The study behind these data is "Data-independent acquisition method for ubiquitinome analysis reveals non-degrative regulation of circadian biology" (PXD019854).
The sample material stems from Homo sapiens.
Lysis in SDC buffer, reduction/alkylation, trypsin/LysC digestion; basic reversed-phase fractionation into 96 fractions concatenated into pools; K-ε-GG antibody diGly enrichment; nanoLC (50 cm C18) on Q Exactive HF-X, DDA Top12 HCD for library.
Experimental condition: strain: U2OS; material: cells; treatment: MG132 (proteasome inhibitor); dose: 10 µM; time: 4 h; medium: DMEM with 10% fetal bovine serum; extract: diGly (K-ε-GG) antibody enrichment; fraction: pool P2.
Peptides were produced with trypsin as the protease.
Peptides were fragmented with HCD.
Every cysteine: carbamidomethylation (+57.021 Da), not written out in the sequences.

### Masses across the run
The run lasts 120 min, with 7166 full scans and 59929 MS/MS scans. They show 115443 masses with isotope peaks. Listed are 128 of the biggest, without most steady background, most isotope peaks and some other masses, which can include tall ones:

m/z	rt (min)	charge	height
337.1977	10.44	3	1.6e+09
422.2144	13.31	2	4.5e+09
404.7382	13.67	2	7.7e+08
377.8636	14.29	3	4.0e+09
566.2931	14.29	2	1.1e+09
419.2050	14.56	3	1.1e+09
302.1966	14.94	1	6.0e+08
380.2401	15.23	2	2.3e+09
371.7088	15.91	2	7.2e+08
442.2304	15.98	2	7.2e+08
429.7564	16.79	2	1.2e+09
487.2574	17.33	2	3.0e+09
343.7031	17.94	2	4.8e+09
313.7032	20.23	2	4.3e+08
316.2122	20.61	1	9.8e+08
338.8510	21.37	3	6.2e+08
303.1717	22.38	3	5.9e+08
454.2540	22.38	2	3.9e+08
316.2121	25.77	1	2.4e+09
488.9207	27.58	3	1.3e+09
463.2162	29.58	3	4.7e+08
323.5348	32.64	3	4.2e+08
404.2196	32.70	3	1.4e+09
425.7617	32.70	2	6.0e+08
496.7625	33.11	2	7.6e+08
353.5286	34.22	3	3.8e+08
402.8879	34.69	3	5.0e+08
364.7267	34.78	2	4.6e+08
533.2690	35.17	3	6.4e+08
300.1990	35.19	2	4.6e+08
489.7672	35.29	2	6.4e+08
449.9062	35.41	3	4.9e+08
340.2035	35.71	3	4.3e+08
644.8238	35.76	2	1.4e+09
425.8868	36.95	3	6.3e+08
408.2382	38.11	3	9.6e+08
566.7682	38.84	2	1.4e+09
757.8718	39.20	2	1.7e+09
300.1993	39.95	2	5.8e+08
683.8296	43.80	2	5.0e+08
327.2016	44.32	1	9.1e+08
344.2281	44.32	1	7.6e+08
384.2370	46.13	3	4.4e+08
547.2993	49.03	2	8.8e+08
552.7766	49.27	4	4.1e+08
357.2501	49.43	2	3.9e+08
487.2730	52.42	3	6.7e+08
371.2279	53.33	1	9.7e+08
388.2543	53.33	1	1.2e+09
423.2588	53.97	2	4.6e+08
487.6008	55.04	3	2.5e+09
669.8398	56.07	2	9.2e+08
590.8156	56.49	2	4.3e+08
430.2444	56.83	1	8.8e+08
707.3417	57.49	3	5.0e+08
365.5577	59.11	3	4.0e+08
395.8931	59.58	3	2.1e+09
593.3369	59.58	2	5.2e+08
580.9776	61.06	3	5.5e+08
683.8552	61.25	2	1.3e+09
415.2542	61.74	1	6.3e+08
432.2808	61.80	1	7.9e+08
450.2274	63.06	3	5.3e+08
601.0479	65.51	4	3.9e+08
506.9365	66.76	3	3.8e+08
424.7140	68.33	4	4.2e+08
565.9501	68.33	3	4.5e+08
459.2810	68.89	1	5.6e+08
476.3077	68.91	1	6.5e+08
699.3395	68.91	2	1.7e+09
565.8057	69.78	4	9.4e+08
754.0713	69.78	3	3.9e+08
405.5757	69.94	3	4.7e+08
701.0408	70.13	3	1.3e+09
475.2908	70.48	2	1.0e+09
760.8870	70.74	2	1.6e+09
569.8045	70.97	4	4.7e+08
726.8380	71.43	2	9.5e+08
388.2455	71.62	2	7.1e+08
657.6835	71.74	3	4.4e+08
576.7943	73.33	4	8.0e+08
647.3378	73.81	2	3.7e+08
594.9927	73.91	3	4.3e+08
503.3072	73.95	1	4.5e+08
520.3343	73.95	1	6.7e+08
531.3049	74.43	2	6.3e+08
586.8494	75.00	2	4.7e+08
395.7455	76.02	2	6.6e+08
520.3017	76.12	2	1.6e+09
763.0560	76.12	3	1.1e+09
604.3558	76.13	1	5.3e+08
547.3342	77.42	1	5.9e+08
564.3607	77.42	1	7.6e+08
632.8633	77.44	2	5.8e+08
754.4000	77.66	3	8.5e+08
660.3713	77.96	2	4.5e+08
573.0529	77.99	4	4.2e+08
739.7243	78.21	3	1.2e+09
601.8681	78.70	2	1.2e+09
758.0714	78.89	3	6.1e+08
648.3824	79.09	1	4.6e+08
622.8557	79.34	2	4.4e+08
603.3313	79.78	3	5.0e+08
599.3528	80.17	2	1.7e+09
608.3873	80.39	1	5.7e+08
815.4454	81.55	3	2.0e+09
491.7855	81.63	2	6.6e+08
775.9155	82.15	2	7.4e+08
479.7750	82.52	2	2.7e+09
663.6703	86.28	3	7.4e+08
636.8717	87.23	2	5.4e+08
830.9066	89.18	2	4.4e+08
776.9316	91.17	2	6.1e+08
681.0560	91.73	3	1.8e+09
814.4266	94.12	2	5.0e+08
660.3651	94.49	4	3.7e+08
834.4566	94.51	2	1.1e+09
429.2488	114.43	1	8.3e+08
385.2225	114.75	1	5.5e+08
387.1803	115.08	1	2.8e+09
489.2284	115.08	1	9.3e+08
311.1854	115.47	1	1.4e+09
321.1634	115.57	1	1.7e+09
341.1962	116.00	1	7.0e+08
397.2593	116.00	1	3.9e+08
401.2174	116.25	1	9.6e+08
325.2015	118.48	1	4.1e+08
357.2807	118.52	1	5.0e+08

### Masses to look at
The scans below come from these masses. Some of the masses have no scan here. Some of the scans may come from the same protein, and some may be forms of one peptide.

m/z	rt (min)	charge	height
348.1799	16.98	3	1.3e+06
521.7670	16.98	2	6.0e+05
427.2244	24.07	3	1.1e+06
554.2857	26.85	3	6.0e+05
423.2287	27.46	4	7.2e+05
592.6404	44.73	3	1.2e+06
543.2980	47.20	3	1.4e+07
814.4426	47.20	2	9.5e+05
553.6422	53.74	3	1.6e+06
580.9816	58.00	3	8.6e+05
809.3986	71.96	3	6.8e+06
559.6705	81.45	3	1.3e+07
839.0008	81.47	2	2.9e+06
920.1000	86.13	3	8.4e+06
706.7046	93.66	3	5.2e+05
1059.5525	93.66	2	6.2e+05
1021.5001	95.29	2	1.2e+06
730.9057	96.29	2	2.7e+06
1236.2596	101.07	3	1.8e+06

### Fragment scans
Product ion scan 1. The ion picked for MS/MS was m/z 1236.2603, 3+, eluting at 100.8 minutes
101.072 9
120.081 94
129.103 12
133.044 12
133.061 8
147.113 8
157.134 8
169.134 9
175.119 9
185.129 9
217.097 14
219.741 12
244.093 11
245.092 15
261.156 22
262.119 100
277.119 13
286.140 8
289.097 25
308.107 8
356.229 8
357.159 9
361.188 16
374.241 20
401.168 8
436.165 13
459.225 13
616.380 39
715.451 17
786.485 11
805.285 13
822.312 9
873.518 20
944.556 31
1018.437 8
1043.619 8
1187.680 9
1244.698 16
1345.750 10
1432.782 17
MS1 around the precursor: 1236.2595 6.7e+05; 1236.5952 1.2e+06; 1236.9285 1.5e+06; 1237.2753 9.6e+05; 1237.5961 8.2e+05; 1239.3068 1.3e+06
Peak assignments:
147.113  y1+
261.156  y2+
374.241  y3+
616.380  y4+
715.451  y5+
786.485  y6+
873.518  y7+
944.556  y8+
1043.619  y9+
1187.680  y11+
1244.698  y12+
1345.750  y13+
1432.782  y14+
262.119  b2+
361.188  b3+
822.312  b7+
1018.437  b9+
129.103  y1-H2O+
356.229  y3-H2O+
245.092  b2-NH3+
805.285  b7-NH3+
277.119  internal FE
286.140  internal VGE
289.097  internal CQ
308.107  internal FC
357.159  internal CPV
401.168  internal VGED
436.165  internal FCQ
459.225  internal PVFD
101.072  imm. Q
120.081  imm. F
133.044  imm. C(cam)
Top candidate: FNVGEDCPVFDGLFEFCQLSTGGSVASAVK(gg)LNK (prob. 0.99)
From: Histone deacetylase 1 (HDAC1, Q13547)

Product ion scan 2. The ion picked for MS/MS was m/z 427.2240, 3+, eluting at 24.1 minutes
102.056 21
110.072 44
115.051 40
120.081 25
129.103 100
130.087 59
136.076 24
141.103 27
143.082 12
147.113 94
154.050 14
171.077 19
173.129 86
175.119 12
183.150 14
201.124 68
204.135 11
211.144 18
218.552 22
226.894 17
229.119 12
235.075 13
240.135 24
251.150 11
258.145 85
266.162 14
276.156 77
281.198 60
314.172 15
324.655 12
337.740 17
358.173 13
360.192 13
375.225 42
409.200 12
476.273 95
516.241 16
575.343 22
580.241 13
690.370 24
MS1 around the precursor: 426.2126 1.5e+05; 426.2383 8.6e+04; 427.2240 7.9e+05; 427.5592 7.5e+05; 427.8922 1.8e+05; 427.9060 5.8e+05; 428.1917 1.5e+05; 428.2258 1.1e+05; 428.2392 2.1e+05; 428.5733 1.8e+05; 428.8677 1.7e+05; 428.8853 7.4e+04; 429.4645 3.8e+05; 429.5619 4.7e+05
Peak assignments:
147.113  y1+
276.156  y2+
375.225  y3+
476.273  y4+
575.343  y5+
690.370  y6+
201.124  b2+
129.103  y1-H2O+
130.087  y1-NH3+
258.145  y2-H2O+
173.129  a2+
229.119  internal VE
235.075  internal SM(ox)
358.173  internal K(gg)D
102.056  imm. E
Top candidate: LSM(ox)K(gg)DVTVEK (prob. 0.99)
From: Charged multivesicular body protein 7 (CHMP7, Q8WUX9)

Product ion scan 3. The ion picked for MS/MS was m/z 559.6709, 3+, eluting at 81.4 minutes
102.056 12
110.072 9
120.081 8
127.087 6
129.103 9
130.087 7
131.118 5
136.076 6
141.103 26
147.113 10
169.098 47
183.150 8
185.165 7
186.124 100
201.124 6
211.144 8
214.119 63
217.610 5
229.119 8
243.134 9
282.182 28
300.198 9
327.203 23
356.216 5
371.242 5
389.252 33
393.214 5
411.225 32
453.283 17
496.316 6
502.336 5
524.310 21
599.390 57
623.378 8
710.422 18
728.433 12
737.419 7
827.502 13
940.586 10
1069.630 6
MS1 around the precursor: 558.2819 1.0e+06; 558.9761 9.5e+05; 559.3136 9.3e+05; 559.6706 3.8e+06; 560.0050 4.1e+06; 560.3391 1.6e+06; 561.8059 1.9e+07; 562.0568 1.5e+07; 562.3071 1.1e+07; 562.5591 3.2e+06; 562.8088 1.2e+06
Peak assignments:
147.113  y1+
389.252  y2+
502.336  y3+
599.390  y4+
300.198  y4++
728.433  y5+
827.502  y6+
940.586  y7+
1069.630  y8+
214.119  b2+
327.203  b3+
737.419  b7+
129.103  y1-H2O+
130.087  y1-NH3+
371.242  y2-H2O+
710.422  y5-H2O+
186.124  a2+
141.103  internal PA-CO
169.098  internal PA
183.150  internal IP-CO
201.124  internal VE-CO
211.144  internal IP
229.119  internal VE
243.134  internal LE
282.182  internal IPA
411.225  internal PALE
453.283  internal PIK(gg)
524.310  internal PALEL
623.378  internal PALELV
102.056  imm. E
Top candidate: NVIPALELVEPIK(gg)K (prob. 0.99)
From: Prosaposin (PSAP, P07602)

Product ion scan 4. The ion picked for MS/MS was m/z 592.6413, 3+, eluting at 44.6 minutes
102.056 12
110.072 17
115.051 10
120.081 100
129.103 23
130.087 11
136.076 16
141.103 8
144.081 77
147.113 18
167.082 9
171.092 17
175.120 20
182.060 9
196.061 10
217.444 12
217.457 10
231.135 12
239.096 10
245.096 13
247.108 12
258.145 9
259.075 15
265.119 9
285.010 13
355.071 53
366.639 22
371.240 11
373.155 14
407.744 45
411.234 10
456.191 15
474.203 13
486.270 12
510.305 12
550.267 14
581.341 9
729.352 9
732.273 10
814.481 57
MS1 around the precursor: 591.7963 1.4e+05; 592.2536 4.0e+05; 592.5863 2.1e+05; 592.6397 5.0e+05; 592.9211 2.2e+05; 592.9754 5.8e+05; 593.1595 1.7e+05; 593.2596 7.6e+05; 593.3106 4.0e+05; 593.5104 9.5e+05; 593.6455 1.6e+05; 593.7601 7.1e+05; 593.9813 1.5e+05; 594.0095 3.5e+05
Peak assignments:
147.113  y1+
814.481  y7+
407.744  y7++
129.103  y1-H2O+
130.087  y1-NH3+
259.075  b2-H2O+
732.273  b6-H2O+
102.056  a1+
258.145  internal VAS
373.155  internal PM(ox)Q
411.234  internal PAK(gg)
474.203  internal PM(ox)QT
510.305  internal VPAK(gg)
581.341  internal PAK(gg)VA
Top candidate: EM(ox)PM(ox)QTLVPAK(gg)VASK (prob. 0.55)
From: Prosaposin (PSAP, P07602), if the peptide is right

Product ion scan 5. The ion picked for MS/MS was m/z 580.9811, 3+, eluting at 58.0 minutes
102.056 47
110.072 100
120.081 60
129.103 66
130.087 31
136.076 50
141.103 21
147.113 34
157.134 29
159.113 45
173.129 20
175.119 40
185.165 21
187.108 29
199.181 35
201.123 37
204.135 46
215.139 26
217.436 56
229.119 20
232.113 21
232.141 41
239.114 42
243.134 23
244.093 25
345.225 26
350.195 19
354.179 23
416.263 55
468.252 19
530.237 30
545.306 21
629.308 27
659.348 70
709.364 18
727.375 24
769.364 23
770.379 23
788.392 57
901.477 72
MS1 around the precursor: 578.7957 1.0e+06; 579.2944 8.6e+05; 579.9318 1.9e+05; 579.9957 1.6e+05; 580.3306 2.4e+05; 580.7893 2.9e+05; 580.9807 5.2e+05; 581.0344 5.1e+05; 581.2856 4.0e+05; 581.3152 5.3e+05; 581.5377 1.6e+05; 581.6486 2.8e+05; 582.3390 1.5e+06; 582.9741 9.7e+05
Peak assignments:
175.119  y1+
232.141  y2+
345.225  y3+
416.263  y4+
545.306  y5+
659.348  y6+
788.392  y7+
901.477  y8+
727.375  b5+
770.379  y7-H2O+
354.179  b2-H2O+
709.364  b5-H2O+
102.056  a1+
Top candidate: EK(gg)NQLILENEALGR (prob. 0.99)
From: Golgin-45 (BLZF1, Q9H2G9)

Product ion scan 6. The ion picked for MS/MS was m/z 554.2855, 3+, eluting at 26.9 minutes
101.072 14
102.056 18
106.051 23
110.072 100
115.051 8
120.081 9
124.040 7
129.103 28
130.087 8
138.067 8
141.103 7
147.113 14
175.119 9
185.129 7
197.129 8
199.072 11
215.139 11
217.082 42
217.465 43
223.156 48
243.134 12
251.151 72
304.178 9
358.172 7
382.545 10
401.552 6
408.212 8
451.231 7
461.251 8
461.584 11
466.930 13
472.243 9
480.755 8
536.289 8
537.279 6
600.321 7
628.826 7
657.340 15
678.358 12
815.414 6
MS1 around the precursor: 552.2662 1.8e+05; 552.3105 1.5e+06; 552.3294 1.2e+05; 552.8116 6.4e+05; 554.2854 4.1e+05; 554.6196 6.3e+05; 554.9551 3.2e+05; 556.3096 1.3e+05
Peak assignments:
106.051  y1+
251.151  b2+
451.231  b4+
678.358  b6+
815.414  b7+
408.212  b7++
472.243  b8++
657.340  b10++
217.082  y2-H2O+
304.178  b3-H2O+
223.156  a2+
185.129  internal LA
215.139  internal EL-CO
243.134  internal EL
101.072  imm. Q
102.056  imm. E
110.072  imm. H
Top candidate: HLAELNHQK(gg)QLES (prob. 0.99)
From: Prosaposin (PSAP, P07602)

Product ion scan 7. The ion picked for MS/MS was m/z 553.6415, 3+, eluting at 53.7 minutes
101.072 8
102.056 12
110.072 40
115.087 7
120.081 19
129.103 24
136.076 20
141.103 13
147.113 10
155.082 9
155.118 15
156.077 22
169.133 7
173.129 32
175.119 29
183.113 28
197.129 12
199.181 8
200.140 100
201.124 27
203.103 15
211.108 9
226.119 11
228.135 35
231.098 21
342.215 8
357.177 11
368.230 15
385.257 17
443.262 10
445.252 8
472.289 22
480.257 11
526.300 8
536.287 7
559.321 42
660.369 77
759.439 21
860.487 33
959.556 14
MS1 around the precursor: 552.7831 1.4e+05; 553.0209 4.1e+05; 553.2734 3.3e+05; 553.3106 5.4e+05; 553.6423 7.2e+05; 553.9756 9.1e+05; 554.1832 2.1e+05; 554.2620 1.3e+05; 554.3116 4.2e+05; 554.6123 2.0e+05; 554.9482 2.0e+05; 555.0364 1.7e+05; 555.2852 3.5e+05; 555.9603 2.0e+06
Peak assignments:
175.119  y1+
385.257  y3+
472.289  y4+
559.321  y5+
660.369  y6+
759.439  y7+
860.487  y8+
959.556  y9+
228.135  b2+
357.177  b3+
368.230  y3-NH3+
211.108  b2-NH3+
200.140  a2+
173.129  internal VT-CO
183.113  internal VT-H2O
201.124  internal VT
203.103  internal ET-CO
231.098  internal ET
342.215  internal K(gg)V
443.262  internal TK(gg)V
102.056  imm. E
Top candidate: NLETK(gg)VTVTSSPIR (prob. 0.99)
From: Golgin-45 (BLZF1, Q9H2G9)

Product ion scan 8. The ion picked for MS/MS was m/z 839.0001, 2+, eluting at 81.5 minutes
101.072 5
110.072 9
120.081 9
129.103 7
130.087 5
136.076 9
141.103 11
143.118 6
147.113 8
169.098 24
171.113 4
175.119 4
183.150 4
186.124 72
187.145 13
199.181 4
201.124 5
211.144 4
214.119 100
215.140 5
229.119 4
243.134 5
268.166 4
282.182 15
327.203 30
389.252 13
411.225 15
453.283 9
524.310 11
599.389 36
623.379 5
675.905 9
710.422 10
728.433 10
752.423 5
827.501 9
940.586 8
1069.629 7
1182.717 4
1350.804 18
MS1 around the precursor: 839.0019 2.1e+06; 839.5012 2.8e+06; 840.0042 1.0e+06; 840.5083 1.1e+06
The same neutral mass as scan 3, at another charge and at about the same time. Recurring here: that scan's b3+, y1+, y2+, y4+, y5+, y6+, y7+ and y8+.
Peak assignments:
147.113  y1+
389.252  y2+
599.389  y4+
728.433  y5+
827.501  y6+
940.586  y7+
1069.629  y8+
1182.717  y9+
1350.804  y11+
675.905  y11++
214.119  b2+
327.203  b3+
129.103  y1-H2O+
130.087  y1-NH3+
710.422  y5-H2O+
186.124  a2+
141.103  internal PA-CO
169.098  internal PA
183.150  internal IP-CO
201.124  internal VE-CO
211.144  internal IP
215.140  internal LE-CO
229.119  internal VE
243.134  internal LE
282.182  internal IPA
411.225  internal PALE
453.283  internal PIK(gg)
524.310  internal PALEL
623.379  internal PALELV
Top candidate: NVIPALELVEPIK(gg)K (prob. 0.99)
From: Prosaposin (PSAP, P07602)

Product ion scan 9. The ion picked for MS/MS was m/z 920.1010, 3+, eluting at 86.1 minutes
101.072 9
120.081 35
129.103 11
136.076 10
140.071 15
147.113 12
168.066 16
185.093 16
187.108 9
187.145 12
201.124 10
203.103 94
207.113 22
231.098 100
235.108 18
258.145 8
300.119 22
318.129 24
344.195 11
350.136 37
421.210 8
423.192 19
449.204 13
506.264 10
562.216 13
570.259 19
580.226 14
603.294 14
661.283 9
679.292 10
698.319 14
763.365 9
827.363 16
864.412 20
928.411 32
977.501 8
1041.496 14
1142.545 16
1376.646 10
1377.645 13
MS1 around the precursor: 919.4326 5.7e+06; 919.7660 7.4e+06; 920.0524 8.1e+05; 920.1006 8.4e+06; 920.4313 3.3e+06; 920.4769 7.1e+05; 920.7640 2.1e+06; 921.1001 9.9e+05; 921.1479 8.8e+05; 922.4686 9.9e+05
Peak assignments:
147.113  y1+
423.192  y3+
570.259  y4+
698.319  y5+
827.363  y6+
928.411  y7+
1041.496  y8+
1142.545  y9+
1376.646  y11+
231.098  b2+
318.129  b3+
580.226  b5+
679.292  b6+
129.103  y1-H2O+
258.145  y2-H2O+
506.264  y4-CH4SO+
763.365  y6-CH4SO+
864.412  y7-CH4SO+
977.501  y8-CH4SO+
300.119  b3-H2O+
562.216  b5-H2O+
661.283  b6-H2O+
203.103  a2+
187.108  internal VS
201.124  internal VT
207.113  internal SF-CO
235.108  internal SF
344.195  internal TK(gg)
350.136  internal SFD
449.204  internal SFDV
603.294  internal VTK(gg)C
101.072  imm. Q
120.081  imm. F
1377.645  y11+ isotope
Top candidate: TESFDVVTK(gg)CVSFTLTEQFM(ox)EK with an M+2 precursor (prob. 0.99)
From: Claudin domain-containing protein 1 (CLDND1, Q9NY35)

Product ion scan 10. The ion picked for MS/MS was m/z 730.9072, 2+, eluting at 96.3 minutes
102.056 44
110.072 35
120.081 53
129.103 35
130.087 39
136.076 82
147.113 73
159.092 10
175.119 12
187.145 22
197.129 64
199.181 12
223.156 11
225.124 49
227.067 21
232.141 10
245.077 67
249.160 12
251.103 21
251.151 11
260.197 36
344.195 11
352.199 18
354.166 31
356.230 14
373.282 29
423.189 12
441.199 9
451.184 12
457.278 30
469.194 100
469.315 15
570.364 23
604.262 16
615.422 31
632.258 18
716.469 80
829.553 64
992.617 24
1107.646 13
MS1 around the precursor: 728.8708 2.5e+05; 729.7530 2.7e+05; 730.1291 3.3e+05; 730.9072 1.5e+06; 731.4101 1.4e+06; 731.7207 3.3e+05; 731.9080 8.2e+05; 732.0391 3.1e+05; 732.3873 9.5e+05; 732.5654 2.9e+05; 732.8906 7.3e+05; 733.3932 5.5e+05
Peak assignments:
147.113  y1+
260.197  y2+
373.282  y3+
615.422  y4+
716.469  y5+
829.553  y6+
992.617  y7+
1107.646  y8+
225.124  b2+
354.166  b3+
469.194  b4+
632.258  b5+
129.103  y1-H2O+
130.087  y1-NH3+
451.184  b4-H2O+
197.129  a2+
441.199  a4+
604.262  a5+
227.067  internal ED-H2O
245.077  internal ED
344.195  internal TK(gg)
356.230  internal K(gg)I
457.278  internal LTK(gg)
469.315  internal K(gg)IL
570.364  internal LTK(gg)I
102.056  imm. E
136.076  imm. Y
Top candidate: (pyro)-QLEDYLTK(gg)ILK (prob. 0.99)
From: Phospholipase D1 (PLD1, Q13393)

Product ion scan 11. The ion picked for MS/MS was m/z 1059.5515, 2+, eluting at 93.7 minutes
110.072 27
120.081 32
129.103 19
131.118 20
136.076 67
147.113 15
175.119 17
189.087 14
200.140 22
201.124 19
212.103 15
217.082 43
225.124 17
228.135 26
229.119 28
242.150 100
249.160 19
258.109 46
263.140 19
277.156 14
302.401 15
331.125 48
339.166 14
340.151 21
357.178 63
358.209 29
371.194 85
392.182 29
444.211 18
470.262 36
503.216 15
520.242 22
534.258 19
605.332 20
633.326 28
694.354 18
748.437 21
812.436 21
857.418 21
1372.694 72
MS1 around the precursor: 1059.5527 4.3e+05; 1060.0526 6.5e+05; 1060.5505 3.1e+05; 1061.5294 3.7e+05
Peak assignments:
147.113  y1+
694.354  y6+
857.418  y7+
1372.694  y12+
242.150  b2+
371.194  b3+
470.262  b4+
633.326  b5+
129.103  y1-H2O+
277.156  y2-NH3+
225.124  b2-NH3+
605.332  a5+
201.124  internal EV-CO
229.119  internal EV
258.109  internal QE
263.140  internal VY
339.166  internal QEV-H2O
357.178  internal QEV
392.182  internal EVY
520.242  internal QEVY
120.081  imm. F
136.076  imm. Y
Top candidate: IQEVYIPFSAIYNTQGFK (prob. 0.90)
From: Phospholipase D1 (PLD1, Q13393)
Further peaks fit a co-eluting peptide: SENLEVSSSFNYSVLQHLGQFPPLM(ox)PNK, charge 3, m/z 1060.19; its peaks: b2+ 217.082, b3+ 331.125, y3+ 358.209, b4+ 444.211, y7+ 812.436

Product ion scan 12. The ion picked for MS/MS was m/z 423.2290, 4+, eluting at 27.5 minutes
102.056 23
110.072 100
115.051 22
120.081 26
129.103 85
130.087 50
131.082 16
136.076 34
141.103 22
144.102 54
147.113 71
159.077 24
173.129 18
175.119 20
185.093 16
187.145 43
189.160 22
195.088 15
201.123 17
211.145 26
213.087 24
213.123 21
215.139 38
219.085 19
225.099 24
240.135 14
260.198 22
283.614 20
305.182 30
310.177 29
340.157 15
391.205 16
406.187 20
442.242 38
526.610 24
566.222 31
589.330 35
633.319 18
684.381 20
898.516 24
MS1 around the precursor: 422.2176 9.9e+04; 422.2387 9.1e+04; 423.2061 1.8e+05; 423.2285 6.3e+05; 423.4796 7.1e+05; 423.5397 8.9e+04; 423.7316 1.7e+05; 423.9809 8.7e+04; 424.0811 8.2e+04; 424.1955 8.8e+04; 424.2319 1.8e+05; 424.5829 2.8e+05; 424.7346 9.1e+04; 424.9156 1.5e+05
Peak assignments:
147.113  y1+
305.182  y3+
442.242  y4+
684.381  y5+
898.516  y7+
211.145  b2+
340.157  b6++
129.103  y1-H2O+
130.087  y1-NH3+
566.222  internal PDSHE
102.056  imm. E
110.072  imm. H
Top candidate: IPDSHEITLK(gg)HGTK (prob. 0.99)
From: WD repeat-containing protein 70 (WDR70, Q9NW82)

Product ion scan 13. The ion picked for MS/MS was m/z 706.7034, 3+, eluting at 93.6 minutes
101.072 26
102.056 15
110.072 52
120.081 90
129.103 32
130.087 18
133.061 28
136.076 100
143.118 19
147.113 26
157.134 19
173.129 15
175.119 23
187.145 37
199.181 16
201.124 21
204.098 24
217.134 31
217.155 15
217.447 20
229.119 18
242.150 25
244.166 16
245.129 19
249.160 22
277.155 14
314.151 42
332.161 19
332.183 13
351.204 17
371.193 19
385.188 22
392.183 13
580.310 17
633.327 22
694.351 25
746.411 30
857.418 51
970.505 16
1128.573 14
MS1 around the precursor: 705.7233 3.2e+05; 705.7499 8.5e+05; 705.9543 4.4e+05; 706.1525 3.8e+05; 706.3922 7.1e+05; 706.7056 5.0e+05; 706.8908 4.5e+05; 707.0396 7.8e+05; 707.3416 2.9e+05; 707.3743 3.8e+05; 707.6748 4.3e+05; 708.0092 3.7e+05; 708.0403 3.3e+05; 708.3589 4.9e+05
Same neutral mass as scan 11, at another charge and at about the same time. Shared peaks include scan 11's b2+, b3+, b5+, y1+, y6+ and y7+.
Peak assignments:
147.113  y1+
351.204  y3+
580.310  y5+
694.351  y6+
857.418  y7+
970.505  y8+
1128.573  y10+
242.150  b2+
371.193  b3+
633.327  b5+
746.411  b6+
129.103  y1-H2O+
130.087  y1-NH3+
277.155  y2-NH3+
201.124  internal EV-CO
217.134  internal PF-CO
229.119  internal EV
245.129  internal PF
314.151  internal PFS-H2O
332.161  internal PFS
392.183  internal EVY
101.072  imm. Q
102.056  imm. E
120.081  imm. F
136.076  imm. Y
Top candidate: IQEVYIPFSAIYNTQGFK (prob. 0.99)
From: Phospholipase D1 (PLD1, Q13393)

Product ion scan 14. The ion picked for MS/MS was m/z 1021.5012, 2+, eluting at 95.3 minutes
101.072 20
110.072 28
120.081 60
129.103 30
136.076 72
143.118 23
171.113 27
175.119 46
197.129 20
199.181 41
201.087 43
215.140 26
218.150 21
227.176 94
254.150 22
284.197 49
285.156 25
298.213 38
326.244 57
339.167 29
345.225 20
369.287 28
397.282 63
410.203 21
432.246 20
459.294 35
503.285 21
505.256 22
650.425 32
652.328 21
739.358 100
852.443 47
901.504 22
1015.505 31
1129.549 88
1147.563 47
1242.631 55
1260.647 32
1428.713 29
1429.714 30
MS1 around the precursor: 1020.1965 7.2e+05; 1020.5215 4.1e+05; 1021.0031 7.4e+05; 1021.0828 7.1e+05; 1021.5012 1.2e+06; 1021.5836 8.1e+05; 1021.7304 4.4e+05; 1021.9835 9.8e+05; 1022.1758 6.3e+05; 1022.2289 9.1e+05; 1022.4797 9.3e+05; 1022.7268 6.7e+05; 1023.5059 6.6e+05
Peak assignments:
175.119  y1+
345.225  y3+
505.256  y4+
652.328  y5+
739.358  y6+
852.443  y7+
1015.505  y8+
1129.549  y9+
1242.631  y10+
1428.713  y11+
201.087  b2+
143.118  internal LG-CO
171.113  internal LG
285.156  internal LGN
101.072  imm. Q
120.081  imm. F
136.076  imm. Y
1429.714  y11+ isotope
Top candidate: AELGNQWINYISFCGLR with an M+1 precursor (prob. 0.85) / AELGN(deam)QWINYISFCGLR (prob. 0.15)
From: Phospholipase D1 (PLD1, Q13393)

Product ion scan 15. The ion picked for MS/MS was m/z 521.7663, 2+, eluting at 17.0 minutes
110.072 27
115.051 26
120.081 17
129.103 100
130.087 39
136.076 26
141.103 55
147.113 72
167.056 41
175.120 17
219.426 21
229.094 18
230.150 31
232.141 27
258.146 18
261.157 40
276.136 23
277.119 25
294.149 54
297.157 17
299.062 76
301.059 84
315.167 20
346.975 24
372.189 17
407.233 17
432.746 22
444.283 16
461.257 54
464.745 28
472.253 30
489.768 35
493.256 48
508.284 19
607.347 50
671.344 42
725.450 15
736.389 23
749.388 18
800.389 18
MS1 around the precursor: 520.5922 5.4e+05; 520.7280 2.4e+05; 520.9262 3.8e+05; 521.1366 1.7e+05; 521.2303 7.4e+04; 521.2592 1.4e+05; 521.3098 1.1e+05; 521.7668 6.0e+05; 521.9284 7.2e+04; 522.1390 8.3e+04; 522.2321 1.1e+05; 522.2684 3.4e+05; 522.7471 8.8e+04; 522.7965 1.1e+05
Peak assignments:
147.113  y1+
294.149  y2+
407.233  y3+
508.284  y4+
671.344  y5+
800.389  y6+
372.189  b2+
749.388  b5+
129.103  y1-H2O+
130.087  y1-NH3+
230.150  y2-CH4SO+
444.283  y4-CH4SO+
607.347  y5-CH4SO+
736.389  y6-CH4SO+
489.768  precursor-CH4SO++
136.076  imm. Y
Top candidate: K(gg)EYTLM(ox)K (prob. 0.99)
From: Claudin domain-containing protein 1 (CLDND1, Q9NY35)

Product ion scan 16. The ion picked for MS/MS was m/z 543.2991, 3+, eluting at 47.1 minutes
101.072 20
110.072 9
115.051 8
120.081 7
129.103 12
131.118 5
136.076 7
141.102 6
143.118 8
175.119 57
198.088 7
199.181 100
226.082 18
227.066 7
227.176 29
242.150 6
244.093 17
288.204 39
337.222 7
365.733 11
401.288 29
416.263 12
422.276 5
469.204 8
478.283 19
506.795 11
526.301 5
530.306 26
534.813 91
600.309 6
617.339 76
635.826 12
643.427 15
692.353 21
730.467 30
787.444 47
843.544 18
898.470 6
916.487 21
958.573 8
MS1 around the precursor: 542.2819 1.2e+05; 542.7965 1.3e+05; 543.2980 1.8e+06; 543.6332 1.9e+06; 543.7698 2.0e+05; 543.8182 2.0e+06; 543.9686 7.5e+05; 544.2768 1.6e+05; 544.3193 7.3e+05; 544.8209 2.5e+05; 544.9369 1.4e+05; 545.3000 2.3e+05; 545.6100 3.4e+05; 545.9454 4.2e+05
Peak assignments:
175.119  y1+
288.204  y2+
416.263  y3+
530.306  y4+
617.339  y5+
787.444  y7+
916.487  y8+
227.176  b2+
898.470  b7+
600.309  y5-NH3+
692.353  y11-H2O++
337.222  b3-H2O+
199.181  a2+
242.150  internal LQ
244.093  internal QD
101.072  imm. Q
Top candidate: LLQDK(gg)EGLSNQLR (prob. 0.99)
From: Golgin-45 (BLZF1, Q9H2G9)

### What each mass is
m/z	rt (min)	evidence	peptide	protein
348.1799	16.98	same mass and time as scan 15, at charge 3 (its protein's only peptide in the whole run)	K(gg)EYTLM(ox)K	CLDND1 (rests on one peptide)
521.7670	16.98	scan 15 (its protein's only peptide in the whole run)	K(gg)EYTLM(ox)K	CLDND1 (rests on one peptide)
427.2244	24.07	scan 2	LSM(ox)K(gg)DVTVEK	CHMP7
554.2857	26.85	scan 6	HLAELNHQK(gg)QLES	PSAP
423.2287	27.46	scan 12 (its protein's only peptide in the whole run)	IPDSHEITLK(gg)HGTK	WDR70 (rests on one peptide)
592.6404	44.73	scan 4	EM(ox)PM(ox)QTLVPAK(gg)VASK (uncertain)	PSAP, if the peptide is right
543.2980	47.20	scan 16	LLQDK(gg)EGLSNQLR	BLZF1
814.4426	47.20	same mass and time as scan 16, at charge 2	LLQDK(gg)EGLSNQLR	BLZF1
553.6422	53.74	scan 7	NLETK(gg)VTVTSSPIR	BLZF1
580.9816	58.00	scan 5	EK(gg)NQLILENEALGR	BLZF1
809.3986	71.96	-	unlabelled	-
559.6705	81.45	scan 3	NVIPALELVEPIK(gg)K	PSAP
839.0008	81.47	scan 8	NVIPALELVEPIK(gg)K	PSAP
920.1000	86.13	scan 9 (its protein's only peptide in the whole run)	TESFDVVTK(gg)CVSFTLTEQFM(ox)EK with an M+2 precursor	CLDND1 (rests on one peptide)
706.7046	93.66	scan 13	IQEVYIPFSAIYNTQGFK	PLD1
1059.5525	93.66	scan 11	IQEVYIPFSAIYNTQGFK	PLD1
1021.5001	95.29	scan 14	AELGNQWINYISFCGLR with an M+1 precursor	PLD1
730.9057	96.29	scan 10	(pyro)-QLEDYLTK(gg)ILK	PLD1
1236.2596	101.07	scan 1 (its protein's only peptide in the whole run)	FNVGEDCPVFDGLFEFCQLSTGGSVASAVK(gg)LNK	HDAC1 (rests on one peptide)

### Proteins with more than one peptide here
- Scans 3, 6 and 8: 2 peptides of Prosaposin (PSAP, P07602). These scans cover residues 144-156 and 291-304 of its 524 residues. Scan 4 may belong here too.
- Scans 5, 7 and 16: 3 peptides of Golgin-45 (BLZF1, Q9H2G9). These scans cover residues 5-18, 140-152 and 183-196 of its 400 residues.
- Scans 9 and 15: 2 peptides of Claudin domain-containing protein 1 (CLDND1, Q9NY35). These scans cover residues 97-118 and 242-248 of its 253 residues.
- Scans 10, 11, 13 and 14: 3 peptides of Phospholipase D1 (PLD1, Q13393). These scans cover residues 51-68, 182-192 and 863-879 of its 1074 residues.